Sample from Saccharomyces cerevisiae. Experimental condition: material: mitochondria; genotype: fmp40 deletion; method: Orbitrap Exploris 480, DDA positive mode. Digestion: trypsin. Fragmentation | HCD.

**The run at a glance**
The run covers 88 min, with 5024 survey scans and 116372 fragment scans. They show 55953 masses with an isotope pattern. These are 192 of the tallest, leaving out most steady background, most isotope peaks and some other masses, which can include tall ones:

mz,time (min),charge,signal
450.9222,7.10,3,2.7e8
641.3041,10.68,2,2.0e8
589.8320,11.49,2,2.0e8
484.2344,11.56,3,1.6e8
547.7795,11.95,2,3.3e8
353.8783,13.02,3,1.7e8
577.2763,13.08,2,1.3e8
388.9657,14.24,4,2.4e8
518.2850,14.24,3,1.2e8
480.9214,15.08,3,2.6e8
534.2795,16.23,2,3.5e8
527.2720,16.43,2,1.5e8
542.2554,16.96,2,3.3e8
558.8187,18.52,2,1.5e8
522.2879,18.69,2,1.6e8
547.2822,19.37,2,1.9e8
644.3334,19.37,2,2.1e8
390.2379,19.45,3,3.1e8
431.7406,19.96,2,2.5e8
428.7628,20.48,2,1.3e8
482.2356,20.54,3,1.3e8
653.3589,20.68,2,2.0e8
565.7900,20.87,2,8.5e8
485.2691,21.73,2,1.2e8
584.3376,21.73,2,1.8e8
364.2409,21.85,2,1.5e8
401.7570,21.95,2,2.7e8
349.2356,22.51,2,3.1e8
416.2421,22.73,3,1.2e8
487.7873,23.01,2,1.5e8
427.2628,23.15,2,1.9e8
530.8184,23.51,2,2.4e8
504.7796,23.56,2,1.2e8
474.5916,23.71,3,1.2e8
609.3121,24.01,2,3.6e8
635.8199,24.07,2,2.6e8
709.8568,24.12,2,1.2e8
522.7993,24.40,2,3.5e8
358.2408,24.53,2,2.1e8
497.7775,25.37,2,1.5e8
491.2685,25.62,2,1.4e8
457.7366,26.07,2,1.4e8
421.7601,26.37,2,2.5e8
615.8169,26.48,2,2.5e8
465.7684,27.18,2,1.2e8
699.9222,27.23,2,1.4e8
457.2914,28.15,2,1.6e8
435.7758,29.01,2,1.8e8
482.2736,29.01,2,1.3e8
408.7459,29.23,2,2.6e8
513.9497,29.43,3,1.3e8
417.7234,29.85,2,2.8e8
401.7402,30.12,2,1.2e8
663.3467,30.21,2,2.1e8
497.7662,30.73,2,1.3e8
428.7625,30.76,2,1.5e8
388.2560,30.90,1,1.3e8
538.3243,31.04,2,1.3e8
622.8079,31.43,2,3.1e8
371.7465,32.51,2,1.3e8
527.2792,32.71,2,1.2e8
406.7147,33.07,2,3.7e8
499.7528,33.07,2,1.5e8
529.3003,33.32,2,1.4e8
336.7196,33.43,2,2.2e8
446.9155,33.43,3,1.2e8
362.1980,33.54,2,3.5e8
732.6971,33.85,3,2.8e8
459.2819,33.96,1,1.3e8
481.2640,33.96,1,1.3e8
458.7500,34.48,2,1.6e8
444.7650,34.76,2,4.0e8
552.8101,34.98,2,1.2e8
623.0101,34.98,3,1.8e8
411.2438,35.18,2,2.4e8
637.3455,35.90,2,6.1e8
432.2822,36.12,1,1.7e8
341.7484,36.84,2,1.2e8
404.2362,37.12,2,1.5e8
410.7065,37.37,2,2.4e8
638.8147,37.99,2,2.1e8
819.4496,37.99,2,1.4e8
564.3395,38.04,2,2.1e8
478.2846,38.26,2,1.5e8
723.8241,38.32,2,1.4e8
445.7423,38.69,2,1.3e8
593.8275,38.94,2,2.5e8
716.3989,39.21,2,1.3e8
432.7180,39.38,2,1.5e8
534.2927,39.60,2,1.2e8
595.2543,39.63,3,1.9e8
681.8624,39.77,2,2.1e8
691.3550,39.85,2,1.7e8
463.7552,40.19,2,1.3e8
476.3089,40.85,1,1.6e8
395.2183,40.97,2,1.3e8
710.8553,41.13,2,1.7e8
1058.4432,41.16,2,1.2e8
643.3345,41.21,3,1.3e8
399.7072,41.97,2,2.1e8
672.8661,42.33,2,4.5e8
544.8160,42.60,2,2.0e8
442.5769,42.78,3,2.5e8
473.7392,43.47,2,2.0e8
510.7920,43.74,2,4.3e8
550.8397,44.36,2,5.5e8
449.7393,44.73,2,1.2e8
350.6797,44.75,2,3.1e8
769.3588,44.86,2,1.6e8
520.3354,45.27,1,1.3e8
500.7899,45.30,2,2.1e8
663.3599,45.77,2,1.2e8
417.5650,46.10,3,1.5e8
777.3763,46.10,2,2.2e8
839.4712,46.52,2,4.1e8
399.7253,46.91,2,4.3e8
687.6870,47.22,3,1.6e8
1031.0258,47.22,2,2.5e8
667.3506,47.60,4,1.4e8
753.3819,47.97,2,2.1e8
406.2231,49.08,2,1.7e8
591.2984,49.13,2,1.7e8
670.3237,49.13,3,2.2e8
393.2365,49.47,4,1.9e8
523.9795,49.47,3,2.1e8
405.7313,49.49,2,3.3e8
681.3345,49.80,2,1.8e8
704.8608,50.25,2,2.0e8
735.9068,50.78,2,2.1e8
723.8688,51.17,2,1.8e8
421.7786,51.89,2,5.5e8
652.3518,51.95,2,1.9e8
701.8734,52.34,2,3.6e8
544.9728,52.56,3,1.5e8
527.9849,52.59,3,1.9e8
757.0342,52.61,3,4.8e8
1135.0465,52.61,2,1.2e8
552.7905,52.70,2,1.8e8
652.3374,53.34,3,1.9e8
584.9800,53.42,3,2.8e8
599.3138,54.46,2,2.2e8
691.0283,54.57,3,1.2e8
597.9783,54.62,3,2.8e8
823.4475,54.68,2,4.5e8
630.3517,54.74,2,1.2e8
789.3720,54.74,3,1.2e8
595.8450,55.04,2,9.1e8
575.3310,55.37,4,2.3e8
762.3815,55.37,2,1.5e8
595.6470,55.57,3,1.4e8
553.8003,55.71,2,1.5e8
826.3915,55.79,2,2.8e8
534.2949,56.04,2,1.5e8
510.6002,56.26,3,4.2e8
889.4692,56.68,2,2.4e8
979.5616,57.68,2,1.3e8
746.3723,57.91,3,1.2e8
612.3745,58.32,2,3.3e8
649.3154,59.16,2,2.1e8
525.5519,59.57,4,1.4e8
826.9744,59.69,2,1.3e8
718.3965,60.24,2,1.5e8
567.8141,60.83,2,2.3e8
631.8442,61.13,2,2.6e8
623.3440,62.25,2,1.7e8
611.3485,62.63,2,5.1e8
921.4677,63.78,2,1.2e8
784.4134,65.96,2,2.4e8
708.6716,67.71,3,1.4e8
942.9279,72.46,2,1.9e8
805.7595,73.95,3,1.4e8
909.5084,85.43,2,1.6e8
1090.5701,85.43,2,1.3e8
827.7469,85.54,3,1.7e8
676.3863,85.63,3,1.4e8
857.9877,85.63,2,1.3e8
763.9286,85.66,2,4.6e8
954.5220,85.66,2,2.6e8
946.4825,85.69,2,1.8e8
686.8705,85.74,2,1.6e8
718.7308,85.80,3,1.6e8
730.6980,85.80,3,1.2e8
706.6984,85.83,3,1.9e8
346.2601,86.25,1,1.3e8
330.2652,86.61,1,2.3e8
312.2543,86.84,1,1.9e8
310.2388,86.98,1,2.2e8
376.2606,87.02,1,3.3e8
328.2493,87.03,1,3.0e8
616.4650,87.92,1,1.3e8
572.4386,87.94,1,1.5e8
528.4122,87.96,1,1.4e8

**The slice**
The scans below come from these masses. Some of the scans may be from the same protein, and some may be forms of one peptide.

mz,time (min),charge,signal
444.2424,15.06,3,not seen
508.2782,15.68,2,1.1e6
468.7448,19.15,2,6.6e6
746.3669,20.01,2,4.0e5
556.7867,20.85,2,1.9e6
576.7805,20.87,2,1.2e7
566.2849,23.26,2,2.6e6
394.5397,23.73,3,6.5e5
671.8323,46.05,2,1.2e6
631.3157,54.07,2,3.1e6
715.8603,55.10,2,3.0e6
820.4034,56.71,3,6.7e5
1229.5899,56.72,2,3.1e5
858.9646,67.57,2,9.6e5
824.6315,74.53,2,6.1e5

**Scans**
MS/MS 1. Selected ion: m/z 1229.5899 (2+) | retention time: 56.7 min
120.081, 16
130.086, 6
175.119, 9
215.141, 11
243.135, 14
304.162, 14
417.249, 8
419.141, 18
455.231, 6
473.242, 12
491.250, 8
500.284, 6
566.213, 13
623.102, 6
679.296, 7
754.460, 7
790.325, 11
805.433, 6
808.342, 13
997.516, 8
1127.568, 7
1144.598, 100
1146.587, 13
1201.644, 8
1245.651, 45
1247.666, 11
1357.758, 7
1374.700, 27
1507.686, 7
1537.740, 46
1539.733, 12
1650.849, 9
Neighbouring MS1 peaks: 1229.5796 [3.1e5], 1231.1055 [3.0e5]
Interpretation: EIFTSDDIYETPNTNSTLIER - confident
Annotated peaks: {"120.08": "immonium F", "175.12": "y1", "215.14": "a2", "243.14": "b2", "304.16": "y2", "417.25": "y3", "419.14": "int TSDD", "473.24": "b4-H2O", "491.25": "b4", "790.33": "b7-H2O", "808.34": "b7", "1127.57": "y10-NH3", "1144.60": "y10", "1245.65": "y11", "1374.70": "y12", "1507.69": "b13-H2O", "1537.74": "y13", "1650.85": "y14"}

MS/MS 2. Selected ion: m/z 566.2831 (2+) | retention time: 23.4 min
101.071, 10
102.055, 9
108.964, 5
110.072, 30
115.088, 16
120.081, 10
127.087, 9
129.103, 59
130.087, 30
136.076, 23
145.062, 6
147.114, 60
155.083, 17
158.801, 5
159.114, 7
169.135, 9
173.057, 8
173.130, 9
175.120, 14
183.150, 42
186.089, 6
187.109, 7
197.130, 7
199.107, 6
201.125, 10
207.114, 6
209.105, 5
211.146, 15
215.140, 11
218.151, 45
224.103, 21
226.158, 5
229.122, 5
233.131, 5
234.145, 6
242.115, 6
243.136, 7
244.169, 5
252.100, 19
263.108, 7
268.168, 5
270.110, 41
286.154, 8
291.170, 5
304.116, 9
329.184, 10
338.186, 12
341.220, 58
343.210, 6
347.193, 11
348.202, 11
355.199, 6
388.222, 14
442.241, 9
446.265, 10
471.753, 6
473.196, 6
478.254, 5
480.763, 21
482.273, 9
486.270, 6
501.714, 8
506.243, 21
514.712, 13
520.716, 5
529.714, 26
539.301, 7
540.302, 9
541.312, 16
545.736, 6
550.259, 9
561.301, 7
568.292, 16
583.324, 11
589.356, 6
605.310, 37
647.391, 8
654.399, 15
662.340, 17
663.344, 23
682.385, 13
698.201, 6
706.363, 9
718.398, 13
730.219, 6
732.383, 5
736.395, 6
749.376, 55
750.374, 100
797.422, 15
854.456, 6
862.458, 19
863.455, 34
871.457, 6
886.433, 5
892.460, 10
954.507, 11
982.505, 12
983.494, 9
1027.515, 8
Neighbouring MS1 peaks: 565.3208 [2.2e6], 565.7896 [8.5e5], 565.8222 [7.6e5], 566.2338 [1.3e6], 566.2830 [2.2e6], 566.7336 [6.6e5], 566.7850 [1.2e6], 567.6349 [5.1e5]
Interpretation: DGPLSTN(deam)VEAK - confident
Annotated peaks: {"102.06": "immonium E", "129.10": "y1-H2O", "130.09": "y1-NH3", "145.06": "a2", "147.11": "y1", "173.06": "b2", "201.13": "y2-NH3", "218.15": "y2", "242.12": "a3", "252.10": "b3-H2O", "268.17": "int GPL", "270.11": "b3", "304.12": "int STN(deam)", "329.18": "y3-H2O", "347.19": "y3", "355.20": "int GPLS", "446.27": "y4", "662.34": "y6", "749.38": "y7", "862.46": "y8"}

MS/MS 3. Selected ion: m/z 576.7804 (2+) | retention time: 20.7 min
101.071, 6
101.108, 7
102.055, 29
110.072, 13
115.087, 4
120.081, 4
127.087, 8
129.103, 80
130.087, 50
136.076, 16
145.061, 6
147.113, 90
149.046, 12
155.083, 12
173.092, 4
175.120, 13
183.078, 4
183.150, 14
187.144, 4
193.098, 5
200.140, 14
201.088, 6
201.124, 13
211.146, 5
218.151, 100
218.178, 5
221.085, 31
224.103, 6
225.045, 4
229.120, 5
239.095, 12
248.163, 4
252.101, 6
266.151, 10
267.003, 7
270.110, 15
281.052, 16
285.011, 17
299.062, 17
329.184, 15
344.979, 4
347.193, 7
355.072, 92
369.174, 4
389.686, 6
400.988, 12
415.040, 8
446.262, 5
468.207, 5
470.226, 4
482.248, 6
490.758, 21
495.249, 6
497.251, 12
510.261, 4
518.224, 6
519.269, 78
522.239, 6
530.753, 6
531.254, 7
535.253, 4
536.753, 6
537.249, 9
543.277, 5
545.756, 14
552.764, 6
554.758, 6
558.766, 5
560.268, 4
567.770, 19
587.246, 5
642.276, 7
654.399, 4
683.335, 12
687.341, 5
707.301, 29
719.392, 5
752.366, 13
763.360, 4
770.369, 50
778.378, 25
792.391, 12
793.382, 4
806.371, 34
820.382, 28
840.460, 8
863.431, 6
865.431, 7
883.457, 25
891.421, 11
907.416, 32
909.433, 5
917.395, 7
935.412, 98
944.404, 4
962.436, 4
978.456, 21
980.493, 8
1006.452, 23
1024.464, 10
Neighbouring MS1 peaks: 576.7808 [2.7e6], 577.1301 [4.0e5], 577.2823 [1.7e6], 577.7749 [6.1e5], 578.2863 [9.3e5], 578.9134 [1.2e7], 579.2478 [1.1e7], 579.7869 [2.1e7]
Interpretation: not identified

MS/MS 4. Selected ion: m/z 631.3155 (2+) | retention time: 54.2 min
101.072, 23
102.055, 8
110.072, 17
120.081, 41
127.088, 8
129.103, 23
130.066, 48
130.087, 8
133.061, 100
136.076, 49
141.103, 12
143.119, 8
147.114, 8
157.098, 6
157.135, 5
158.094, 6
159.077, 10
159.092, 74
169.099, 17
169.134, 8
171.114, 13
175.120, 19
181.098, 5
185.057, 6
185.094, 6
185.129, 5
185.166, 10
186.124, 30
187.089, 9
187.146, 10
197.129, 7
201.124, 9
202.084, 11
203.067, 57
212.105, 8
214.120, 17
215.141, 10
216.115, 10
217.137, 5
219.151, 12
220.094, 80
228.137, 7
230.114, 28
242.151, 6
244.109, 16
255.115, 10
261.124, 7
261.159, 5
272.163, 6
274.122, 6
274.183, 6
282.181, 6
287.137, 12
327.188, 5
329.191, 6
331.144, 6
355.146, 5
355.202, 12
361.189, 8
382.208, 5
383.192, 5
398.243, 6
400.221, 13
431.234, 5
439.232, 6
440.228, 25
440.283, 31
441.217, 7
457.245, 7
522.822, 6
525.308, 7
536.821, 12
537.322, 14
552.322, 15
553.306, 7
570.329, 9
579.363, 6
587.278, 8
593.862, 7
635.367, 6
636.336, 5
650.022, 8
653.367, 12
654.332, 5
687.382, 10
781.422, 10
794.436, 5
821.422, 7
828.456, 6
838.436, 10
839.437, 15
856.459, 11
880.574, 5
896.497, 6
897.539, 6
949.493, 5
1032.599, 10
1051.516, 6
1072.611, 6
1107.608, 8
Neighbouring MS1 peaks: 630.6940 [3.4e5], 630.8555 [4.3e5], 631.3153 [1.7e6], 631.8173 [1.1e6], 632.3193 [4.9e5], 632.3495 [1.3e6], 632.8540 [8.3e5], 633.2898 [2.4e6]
Interpretation: QTGLGLTQGWSN - confident
Annotated peaks: {"101.07": "a1", "133.06": "y1", "159.09": "immonium W", "202.08": "y2-H2O", "203.07": "y2-NH3", "212.11": "b2-H2O", "220.09": "y2", "228.14": "int GLG", "230.11": "b2", "272.16": "int TGL", "287.14": "b3", "331.14": "int GWS", "382.21": "b4-H2O", "383.19": "b4-NH3", "400.22": "b4", "439.23": "b5-H2O", "457.25": "b5", "552.32": "b6-H2O", "553.31": "b6-NH3", "570.33": "b6", "653.37": "b7-H2O", "781.42": "b8-H2O", "839.44": "b9-NH3", "856.46": "b9"}

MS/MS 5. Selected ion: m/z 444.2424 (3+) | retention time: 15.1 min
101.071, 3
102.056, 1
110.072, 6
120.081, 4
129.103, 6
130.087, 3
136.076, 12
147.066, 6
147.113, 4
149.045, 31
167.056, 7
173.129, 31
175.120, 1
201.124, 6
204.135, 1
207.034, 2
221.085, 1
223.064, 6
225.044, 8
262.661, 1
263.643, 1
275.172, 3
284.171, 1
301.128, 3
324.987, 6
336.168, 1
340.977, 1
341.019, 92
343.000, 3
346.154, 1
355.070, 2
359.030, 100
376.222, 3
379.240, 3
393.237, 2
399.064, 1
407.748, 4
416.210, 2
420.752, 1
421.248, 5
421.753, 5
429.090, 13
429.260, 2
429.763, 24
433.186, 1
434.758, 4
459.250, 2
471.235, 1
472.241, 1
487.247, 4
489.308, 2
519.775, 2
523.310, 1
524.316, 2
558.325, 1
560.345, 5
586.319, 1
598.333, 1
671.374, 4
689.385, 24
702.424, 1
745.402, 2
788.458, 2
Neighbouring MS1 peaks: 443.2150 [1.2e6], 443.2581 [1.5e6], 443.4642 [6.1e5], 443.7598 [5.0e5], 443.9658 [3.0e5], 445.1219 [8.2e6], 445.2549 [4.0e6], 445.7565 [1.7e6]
Interpretation: RMQAVFTNVHK - probable
Annotated peaks: {"101.07": "immonium Q", "110.07": "immonium H", "120.08": "immonium F", "129.10": "y1-H2O", "130.09": "y1-NH3", "147.11": "y1", "284.17": "y2", "416.21": "b3", "459.25": "a4", "487.25": "b4", "586.32": "b5", "598.33": "y5", "745.40": "y6"}

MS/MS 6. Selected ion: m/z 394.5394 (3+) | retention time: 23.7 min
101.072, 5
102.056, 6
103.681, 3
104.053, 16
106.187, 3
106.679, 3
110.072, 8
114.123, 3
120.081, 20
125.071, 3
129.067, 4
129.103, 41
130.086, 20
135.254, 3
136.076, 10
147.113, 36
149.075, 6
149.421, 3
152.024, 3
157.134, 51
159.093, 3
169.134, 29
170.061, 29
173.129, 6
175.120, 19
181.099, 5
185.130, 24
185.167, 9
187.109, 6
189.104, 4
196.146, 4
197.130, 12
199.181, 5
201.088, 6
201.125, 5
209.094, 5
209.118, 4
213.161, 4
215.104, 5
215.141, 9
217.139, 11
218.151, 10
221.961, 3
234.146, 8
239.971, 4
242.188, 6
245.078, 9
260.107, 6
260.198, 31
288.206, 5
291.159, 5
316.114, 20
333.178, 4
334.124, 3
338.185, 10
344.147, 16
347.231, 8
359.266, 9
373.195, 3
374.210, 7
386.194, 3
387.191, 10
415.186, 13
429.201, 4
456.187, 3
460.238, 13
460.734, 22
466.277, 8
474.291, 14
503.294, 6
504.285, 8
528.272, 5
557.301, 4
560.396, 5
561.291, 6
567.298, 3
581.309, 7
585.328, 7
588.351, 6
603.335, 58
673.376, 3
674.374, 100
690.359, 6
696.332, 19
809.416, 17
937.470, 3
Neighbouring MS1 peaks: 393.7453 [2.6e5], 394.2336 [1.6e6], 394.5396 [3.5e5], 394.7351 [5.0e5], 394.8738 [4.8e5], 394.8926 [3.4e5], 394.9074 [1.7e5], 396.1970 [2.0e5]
Interpretation: LMQIDDKYR - confident
Annotated peaks: {"101.07": "immonium Q", "104.05": "immonium M", "136.08": "immonium Y", "175.12": "y1", "217.14": "a2", "291.16": "y4++", "338.19": "y2", "373.20": "b3", "460.24": "y7-H2O++", "460.73": "y7-NH3++", "466.28": "y3", "581.31": "y4", "696.33": "y5", "809.42": "y6", "937.47": "y7"}

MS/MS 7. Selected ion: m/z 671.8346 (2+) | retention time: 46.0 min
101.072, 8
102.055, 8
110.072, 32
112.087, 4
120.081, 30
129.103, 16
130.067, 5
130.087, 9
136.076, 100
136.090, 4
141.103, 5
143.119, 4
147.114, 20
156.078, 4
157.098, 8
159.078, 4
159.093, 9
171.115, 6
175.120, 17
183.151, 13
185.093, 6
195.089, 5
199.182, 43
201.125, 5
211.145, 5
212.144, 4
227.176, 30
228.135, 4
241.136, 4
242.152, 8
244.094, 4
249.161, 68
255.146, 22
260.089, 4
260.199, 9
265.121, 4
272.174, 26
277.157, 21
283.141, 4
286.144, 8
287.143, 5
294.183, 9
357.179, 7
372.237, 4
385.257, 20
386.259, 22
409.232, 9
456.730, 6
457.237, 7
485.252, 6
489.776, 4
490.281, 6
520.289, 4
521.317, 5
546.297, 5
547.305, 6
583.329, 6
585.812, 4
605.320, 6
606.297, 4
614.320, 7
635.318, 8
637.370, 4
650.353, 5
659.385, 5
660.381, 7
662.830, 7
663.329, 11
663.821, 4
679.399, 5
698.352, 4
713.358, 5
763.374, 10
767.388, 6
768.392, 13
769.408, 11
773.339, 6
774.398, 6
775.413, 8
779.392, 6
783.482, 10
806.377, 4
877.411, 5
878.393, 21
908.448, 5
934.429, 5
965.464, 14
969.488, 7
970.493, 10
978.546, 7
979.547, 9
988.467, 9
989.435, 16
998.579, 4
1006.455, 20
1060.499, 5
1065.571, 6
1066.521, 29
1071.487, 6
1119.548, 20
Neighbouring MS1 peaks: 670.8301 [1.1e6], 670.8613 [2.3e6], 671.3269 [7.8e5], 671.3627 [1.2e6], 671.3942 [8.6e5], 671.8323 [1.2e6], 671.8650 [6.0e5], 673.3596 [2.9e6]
Interpretation: LYTGEEENLFK - confident
Annotated peaks: {"102.06": "immonium E", "120.08": "immonium F", "129.10": "y1-H2O", "130.09": "y1-NH3", "136.08": "immonium Y", "147.11": "y1", "249.16": "a2", "277.16": "b2", "294.18": "y2", "357.18": "int ENL", "521.32": "y4", "606.30": "y10-H2O++", "650.35": "y5", "662.83": "precursor-H2O++", "663.33": "precursor-NH3++", "779.39": "y6", "908.45": "y7", "965.46": "y8", "1066.52": "y9"}

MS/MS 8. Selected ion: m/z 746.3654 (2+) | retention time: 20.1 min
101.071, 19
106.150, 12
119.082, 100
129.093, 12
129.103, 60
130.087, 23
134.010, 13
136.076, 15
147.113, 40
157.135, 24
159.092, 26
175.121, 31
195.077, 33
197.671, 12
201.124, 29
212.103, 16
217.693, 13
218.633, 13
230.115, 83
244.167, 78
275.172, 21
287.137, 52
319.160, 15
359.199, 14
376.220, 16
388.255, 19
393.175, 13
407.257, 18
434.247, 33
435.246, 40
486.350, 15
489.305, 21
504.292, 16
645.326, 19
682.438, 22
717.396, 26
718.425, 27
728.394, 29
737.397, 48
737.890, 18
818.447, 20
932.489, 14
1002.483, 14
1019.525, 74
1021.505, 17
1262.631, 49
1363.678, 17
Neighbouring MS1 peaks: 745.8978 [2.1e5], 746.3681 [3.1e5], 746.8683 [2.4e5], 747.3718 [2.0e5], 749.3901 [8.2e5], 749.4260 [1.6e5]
Interpretation: TQGWSNTNNLQTK - confident
Annotated peaks: {"101.07": "immonium Q", "129.10": "y1-H2O", "130.09": "y1-NH3", "147.11": "y1", "159.09": "immonium W", "212.10": "b2-H2O", "230.12": "b2", "287.14": "b3", "359.20": "y6++", "376.22": "y3", "489.31": "y4", "717.40": "y6", "818.45": "y7", "932.49": "y8", "1002.48": "y9-NH3", "1019.53": "y9", "1262.63": "y11"}

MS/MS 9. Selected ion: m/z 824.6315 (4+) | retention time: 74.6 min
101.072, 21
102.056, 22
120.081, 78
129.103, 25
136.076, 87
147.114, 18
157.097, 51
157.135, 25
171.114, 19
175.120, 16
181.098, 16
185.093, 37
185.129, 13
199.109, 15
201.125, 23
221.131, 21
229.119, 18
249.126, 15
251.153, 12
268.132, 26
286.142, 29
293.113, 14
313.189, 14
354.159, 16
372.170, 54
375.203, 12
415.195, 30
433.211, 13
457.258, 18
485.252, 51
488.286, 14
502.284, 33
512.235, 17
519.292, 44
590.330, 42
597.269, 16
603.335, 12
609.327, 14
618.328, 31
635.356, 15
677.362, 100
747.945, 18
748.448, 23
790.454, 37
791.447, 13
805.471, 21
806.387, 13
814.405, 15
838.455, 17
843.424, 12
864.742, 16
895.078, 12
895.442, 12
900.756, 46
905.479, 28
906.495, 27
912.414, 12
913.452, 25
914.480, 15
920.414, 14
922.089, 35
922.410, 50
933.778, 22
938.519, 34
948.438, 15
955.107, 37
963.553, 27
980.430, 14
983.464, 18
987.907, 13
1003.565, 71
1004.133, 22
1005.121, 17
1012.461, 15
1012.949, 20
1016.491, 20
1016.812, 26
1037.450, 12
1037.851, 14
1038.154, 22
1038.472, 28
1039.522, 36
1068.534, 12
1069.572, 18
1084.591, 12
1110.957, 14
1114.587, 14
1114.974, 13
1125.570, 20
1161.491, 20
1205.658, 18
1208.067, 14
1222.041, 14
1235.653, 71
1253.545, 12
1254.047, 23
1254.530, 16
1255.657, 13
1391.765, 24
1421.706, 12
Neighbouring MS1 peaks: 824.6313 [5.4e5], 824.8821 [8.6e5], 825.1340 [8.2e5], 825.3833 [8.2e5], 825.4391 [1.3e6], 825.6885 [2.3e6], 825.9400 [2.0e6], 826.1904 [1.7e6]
Interpretation: SPTFVGDLTM(ox)AHEGIVGGAEFGYDISAGSISR with a calcium ion in place of two protons (+37.947 Da) (unlocalised) - possible
Annotated peaks: {"102.06": "immonium E", "120.08": "immonium F", "136.08": "immonium Y", "157.10": "a2", "175.12": "y1", "185.09": "b2", "268.13": "b3-H2O", "286.14": "b3", "415.20": "b4-H2O", "433.21": "b4", "519.29": "y5", "590.33": "y6", "677.36": "y7", "790.45": "y8", "814.41": "y24+++", "843.42": "y17++", "905.48": "y9", "912.41": "b18++", "922.09": "y27+++", "955.11": "y28+++", "1004.13": "y29+++", "1012.46": "b20++", "1068.53": "y10", "1125.57": "y11", "1253.55": "b24++", "1254.05": "b24++ isotope"}

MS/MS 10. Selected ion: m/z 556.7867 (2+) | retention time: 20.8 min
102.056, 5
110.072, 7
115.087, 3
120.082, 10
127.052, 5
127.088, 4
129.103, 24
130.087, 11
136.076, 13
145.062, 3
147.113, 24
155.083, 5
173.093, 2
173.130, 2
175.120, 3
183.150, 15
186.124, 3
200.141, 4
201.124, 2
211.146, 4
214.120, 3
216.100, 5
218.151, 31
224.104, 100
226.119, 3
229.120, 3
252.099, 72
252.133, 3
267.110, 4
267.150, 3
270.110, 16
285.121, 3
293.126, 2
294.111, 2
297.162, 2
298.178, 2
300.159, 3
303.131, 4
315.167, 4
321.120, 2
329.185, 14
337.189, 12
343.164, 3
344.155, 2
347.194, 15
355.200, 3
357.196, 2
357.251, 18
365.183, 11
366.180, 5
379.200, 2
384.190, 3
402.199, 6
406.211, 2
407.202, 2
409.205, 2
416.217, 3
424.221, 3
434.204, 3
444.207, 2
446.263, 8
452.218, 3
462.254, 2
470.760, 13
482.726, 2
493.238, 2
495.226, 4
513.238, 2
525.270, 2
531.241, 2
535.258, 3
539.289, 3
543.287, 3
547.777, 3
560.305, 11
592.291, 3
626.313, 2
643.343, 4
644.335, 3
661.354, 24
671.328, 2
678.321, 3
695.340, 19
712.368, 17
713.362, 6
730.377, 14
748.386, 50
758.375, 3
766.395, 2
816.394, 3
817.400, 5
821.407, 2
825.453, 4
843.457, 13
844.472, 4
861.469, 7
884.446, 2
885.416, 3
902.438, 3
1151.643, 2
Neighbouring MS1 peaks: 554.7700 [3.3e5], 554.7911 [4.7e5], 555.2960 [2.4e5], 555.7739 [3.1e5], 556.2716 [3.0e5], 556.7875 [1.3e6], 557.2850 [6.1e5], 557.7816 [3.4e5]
Compared with scan 2, this peptide measures about 18.99 Da lighter. The peaks in common include scan 2's b3, y1, y2, y3 and y4. Moved by the same mass: scan 2's y7 to 730.38, y8 to 843.46.
Interpretation: DGPLS(-h2o)TNVEAK - possible; DGPLST(-h2o)NVEAK - unlikely; D(-h2o)GPLSTNVEAK - unlikely
Annotated peaks for the leading candidate: {"102.06": "immonium E", "127.09": "int GP-CO", "129.10": "y1-H2O", "130.09": "y1-NH3", "145.06": "a2", "147.11": "y1", "155.08": "int GP", "183.15": "int PL-CO", "186.12": "int NV-CO", "200.14": "y2-H2O", "201.12": "y2-NH3", "211.15": "int PL", "214.12": "int NV", "216.10": "int TN", "218.15": "y2", "229.12": "int VE", "252.10": "b3-H2O", "267.11": "int S(-h2o)TN-H2O", "270.11": "b3", "285.12": "int S(-h2o)TN", "300.16": "int VEA", "315.17": "int TNV", "329.19": "y3-H2O", "337.19": "int GPLS(-h2o)", "343.16": "int NVE", "347.19": "y3", "365.18": "b4-H2O", "384.19": "int S(-h2o)TNV", "424.22": "a5", "434.20": "b5-H2O", "446.26": "y4", "452.22": "b5", "470.76": "y9++", "535.26": "b6-H2O", "547.78": "precursor-H2O++", "560.31": "y5", "643.34": "y6-H2O", "661.35": "y6", "712.37": "y7-H2O", "730.38": "y7", "825.45": "y8-H2O", "843.46": "y8"}

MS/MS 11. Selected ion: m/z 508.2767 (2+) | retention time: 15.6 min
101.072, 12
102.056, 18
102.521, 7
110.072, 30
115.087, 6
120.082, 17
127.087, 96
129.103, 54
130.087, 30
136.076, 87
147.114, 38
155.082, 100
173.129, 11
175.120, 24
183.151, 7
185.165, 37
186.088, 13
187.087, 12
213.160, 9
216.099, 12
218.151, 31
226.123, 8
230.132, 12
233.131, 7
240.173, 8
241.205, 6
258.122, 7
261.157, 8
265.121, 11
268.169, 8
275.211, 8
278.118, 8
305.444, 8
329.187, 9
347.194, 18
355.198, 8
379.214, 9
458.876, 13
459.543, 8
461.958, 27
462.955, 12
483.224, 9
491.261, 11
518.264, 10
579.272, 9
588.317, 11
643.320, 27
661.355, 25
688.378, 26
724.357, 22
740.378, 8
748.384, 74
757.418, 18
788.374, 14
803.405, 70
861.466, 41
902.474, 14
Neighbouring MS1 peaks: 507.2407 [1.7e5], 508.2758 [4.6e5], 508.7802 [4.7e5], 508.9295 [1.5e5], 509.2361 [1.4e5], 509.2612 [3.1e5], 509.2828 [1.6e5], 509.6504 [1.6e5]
Compared with scan 2, this peptide measures about 116.01 Da lighter. Recurring here: scan 2's y1, y2 and y3.
Interpretation: GPLSTNVEAK - confident
Annotated peaks: {"102.06": "immonium E", "127.09": "a2", "129.10": "y1-H2O", "130.09": "y1-NH3", "147.11": "y1", "155.08": "b2", "218.15": "y2", "240.17": "a3", "268.17": "b3", "329.19": "y3-H2O", "347.19": "y3", "355.20": "b4", "661.36": "y6", "748.38": "y7", "861.47": "y8"}

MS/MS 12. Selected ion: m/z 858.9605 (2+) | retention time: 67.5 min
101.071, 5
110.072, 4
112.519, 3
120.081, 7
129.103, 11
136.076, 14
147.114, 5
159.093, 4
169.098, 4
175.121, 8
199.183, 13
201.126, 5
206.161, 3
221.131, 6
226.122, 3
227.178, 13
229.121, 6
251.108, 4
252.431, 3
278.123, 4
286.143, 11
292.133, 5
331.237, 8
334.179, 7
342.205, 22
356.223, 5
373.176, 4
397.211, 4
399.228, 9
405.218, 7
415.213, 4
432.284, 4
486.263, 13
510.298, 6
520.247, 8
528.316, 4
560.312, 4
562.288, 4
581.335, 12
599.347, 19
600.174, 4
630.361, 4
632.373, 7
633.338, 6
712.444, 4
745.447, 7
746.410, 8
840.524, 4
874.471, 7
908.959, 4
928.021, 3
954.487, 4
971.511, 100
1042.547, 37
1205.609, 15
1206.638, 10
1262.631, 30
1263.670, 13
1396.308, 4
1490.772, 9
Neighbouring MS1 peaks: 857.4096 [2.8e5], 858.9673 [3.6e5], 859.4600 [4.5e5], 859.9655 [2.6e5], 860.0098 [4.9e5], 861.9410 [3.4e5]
Interpretation: ILDLGYAPGAWSQVAR - confident
Annotated peaks: {"101.07": "immonium Q", "136.08": "immonium Y", "159.09": "immonium W", "169.10": "int AP", "175.12": "y1", "199.18": "a2", "201.13": "int LD-CO", "227.18": "b2", "229.12": "int LD", "286.14": "int DLG", "292.13": "int GYA", "334.18": "int LGY", "342.21": "b3", "399.23": "int LDLG", "405.22": "int LGYA", "486.26": "y9++", "560.31": "y5", "746.41": "b7", "954.49": "y9-NH3", "971.51": "b10", "1042.55": "y10", "1205.61": "y11", "1262.63": "y12"}

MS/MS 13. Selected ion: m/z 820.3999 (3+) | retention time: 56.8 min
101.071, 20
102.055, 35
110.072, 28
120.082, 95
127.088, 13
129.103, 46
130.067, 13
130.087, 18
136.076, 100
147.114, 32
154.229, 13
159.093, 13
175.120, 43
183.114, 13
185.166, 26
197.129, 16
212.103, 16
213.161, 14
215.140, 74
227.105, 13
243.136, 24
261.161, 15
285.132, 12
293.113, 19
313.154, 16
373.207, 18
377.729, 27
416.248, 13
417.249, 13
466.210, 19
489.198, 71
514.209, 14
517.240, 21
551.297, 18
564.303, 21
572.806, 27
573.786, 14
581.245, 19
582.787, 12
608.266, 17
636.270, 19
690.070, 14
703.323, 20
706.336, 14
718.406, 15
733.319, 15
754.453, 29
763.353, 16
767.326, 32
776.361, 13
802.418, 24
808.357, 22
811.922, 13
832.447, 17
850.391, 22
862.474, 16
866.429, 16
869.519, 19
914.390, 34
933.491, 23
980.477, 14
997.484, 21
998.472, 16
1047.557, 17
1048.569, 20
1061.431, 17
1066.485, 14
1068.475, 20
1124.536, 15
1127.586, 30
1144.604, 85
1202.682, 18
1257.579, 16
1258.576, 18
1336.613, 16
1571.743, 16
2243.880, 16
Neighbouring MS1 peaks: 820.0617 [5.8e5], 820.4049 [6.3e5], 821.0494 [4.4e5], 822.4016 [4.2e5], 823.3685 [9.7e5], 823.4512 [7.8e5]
Interpretation: EIFTSDDIYETPNTNSTLIER via the M+1 peak - probable
Annotated peaks: {"102.06": "a1", "120.08": "immonium F", "136.08": "immonium Y", "175.12": "y1", "215.14": "a2", "243.14": "b2", "313.15": "int TPN", "417.25": "y3", "564.30": "y10-NH3++", "572.81": "y10++", "718.41": "y6", "808.36": "b7", "832.45": "y7", "933.49": "y8", "1047.56": "y9", "1048.57": "y9 isotope", "1066.49": "b9-H2O", "1127.59": "y10-NH3", "1144.60": "y10"}

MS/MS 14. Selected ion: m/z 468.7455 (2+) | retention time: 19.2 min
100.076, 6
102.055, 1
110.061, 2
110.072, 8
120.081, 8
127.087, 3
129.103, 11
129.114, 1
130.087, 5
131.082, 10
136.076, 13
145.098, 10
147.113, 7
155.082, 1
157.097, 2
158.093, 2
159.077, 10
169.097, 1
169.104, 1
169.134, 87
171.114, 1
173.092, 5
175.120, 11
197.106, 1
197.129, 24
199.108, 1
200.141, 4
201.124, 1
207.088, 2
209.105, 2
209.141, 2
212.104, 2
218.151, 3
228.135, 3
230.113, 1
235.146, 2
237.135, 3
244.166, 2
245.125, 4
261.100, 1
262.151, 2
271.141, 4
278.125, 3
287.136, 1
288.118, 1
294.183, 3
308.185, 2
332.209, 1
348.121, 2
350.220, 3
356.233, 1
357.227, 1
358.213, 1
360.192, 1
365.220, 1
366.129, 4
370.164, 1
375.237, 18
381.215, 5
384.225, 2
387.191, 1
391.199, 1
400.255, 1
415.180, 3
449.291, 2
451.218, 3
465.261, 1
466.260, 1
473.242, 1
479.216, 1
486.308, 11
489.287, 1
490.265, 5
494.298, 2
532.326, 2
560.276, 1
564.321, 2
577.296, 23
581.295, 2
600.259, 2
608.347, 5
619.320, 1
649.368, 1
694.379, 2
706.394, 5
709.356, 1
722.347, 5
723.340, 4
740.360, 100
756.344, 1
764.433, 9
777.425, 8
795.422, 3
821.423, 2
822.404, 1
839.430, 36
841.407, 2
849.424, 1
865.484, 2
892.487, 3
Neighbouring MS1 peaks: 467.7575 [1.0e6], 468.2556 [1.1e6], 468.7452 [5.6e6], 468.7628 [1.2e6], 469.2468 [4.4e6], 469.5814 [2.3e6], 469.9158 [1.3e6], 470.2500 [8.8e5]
Interpretation: PVYSDISR - confident
Annotated peaks: {"129.11": "immonium R", "136.08": "immonium Y", "158.09": "y1-NH3", "169.13": "a2", "175.12": "y1", "197.13": "b2", "201.12": "int IS", "245.13": "y2-NH3", "262.15": "y2", "348.12": "int YSD-H2O", "357.23": "y3-H2O", "358.21": "y3-NH3", "360.19": "b3", "366.13": "int YSD", "375.24": "y3", "473.24": "y4-NH3", "479.22": "int YSDI", "490.27": "y4", "577.30": "y5", "722.35": "y6-H2O", "723.34": "y6-NH3", "740.36": "y6", "821.42": "y7-H2O", "822.40": "y7-NH3", "839.43": "y7"}

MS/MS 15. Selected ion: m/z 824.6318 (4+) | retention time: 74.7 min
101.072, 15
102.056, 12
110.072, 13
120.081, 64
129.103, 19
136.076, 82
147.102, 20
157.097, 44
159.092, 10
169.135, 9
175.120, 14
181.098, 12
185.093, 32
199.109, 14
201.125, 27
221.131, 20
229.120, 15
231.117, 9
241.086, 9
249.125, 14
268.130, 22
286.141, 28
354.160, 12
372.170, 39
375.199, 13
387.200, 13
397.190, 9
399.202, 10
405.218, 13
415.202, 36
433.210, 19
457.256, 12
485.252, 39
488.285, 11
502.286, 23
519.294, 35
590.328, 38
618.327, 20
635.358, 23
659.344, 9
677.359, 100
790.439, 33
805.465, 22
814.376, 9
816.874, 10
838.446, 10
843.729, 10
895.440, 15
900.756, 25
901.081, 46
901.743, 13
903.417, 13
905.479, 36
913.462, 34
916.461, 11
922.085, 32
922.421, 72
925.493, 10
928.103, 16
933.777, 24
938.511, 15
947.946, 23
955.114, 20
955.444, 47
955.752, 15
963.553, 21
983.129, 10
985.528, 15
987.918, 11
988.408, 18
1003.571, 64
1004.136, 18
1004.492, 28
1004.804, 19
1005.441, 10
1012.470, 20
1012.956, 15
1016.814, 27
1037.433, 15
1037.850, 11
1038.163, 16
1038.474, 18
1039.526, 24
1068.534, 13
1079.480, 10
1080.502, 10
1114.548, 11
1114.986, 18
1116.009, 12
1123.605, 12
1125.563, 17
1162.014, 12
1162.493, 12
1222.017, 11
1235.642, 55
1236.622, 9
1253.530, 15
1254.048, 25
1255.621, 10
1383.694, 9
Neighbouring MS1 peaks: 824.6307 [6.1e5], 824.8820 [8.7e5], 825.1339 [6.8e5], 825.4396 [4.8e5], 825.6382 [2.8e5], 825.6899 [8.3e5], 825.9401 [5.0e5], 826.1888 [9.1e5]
Interpretation: SPTFVGDLTM(ox)AHEGIVGGAEFGYDISAGSISR plus a calcium ion in place of two protons (+37.947 Da), site not determined - possible
Annotated peaks: {"102.06": "immonium E", "110.07": "immonium H", "120.08": "immonium F", "136.08": "immonium Y", "157.10": "a2", "175.12": "y1", "185.09": "b2", "268.13": "b3-H2O", "286.14": "b3", "405.22": "a4", "415.20": "b4-H2O", "433.21": "b4", "519.29": "y5", "590.33": "y6", "659.34": "y7-H2O", "677.36": "y7", "790.44": "y8", "903.42": "b18-H2O++", "905.48": "y9", "922.09": "y27+++", "922.42": "y27+++ isotope", "955.11": "y28+++", "955.44": "y28+++ isotope", "1004.14": "y29+++", "1068.53": "y10", "1080.50": "y21++", "1116.01": "y22++", "1125.56": "y11", "1253.53": "b24++", "1255.62": "y12-NH3"}

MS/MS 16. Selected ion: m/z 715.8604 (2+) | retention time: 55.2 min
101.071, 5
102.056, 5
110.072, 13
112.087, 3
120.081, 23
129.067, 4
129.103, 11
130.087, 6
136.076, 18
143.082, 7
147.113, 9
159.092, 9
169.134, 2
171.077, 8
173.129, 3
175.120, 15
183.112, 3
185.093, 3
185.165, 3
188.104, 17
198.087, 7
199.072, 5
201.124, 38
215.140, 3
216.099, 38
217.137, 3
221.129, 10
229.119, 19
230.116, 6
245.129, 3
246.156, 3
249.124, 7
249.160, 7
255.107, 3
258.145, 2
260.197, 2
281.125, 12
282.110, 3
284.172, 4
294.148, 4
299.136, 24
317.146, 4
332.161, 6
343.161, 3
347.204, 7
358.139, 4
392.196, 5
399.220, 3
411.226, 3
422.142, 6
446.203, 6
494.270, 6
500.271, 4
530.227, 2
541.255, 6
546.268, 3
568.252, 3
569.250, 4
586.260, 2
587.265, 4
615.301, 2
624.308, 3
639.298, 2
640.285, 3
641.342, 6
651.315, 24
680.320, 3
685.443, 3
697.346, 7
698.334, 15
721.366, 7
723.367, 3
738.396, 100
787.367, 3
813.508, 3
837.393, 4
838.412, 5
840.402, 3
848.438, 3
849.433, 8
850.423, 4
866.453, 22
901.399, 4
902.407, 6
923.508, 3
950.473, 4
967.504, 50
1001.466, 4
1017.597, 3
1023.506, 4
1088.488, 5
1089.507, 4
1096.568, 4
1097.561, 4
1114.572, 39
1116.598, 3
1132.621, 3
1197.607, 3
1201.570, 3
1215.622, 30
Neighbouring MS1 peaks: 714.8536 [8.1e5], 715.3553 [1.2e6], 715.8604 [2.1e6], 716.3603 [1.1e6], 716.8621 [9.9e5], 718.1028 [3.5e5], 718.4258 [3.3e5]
Interpretation: NTTFTQPFFTAR - confident
Annotated peaks: {"101.07": "immonium Q", "112.09": "immonium R-NH3", "120.08": "immonium F", "175.12": "y1", "188.10": "a2", "198.09": "b2-H2O", "199.07": "b2-NH3", "216.10": "b2", "221.13": "int TF-CO", "230.12": "int TQ", "245.13": "int PF", "246.16": "y2", "249.12": "int TF", "299.14": "b3-H2O", "317.15": "b3", "347.20": "y3", "392.20": "int PFF", "446.20": "b4-H2O", "494.27": "y4", "624.31": "y5-NH3", "641.34": "y5", "721.37": "y6-NH3", "738.40": "y6", "848.44": "y7-H2O", "849.43": "y7-NH3", "866.45": "y7", "950.47": "y8-NH3", "967.50": "y8", "1096.57": "y9-H2O", "1097.56": "y9-H2O isotope", "1114.57": "y9", "1197.61": "y10-H2O", "1215.62": "y10"}

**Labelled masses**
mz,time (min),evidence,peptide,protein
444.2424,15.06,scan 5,RMQAVFTNVHK,MRM2
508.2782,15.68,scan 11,GPLSTNVEAK,POR1
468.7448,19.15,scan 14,PVYSDISR,POR1
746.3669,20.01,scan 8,TQGWSNTNNLQTK,POR1
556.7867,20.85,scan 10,DGPLS(-h2o)TNVEAK (uncertain),"POR1, if the peptide is right"
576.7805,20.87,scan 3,not assigned,-
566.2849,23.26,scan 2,DGPLSTN(deam)VEAK,POR1
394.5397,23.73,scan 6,LMQIDDKYR,MRM2
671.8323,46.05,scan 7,LYTGEEENLFK,MRM2
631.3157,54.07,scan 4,QTGLGLTQGWSN,POR1
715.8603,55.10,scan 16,NTTFTQPFFTAR,POR1
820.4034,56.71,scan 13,EIFTSDDIYETPNTNSTLIER via the M+1 peak,MRM2
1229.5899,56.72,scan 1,EIFTSDDIYETPNTNSTLIER,MRM2
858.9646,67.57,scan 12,ILDLGYAPGAWSQVAR,MRM2
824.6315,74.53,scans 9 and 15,SPTFVGDLTM(ox)AHEGIVGGAEFGYDISAGSISR + a calcium ion in place of two protons (+37.947 Da) (site open) (only a guess),"POR1, if the peptide is right"

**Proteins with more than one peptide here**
- Scans 1, 5, 6, 7, 12 and 13: 5 peptides of rRNA methyltransferase 2, mitochondrial (MRM2, P53123). These scans cover residues 57-65, 76-91, 172-192, 265-275 and 277-287 of its 320 residues.
- Scans 2, 4, 8, 11, 14 and 16: 6 peptides of Non-selective voltage-gated ion channel 1 (POR1, P04840). These scans cover residues 4-11, 51-61, 66-84 and 113-124 of its 283 residues. Scans 9, 10 and 15 may belong here too.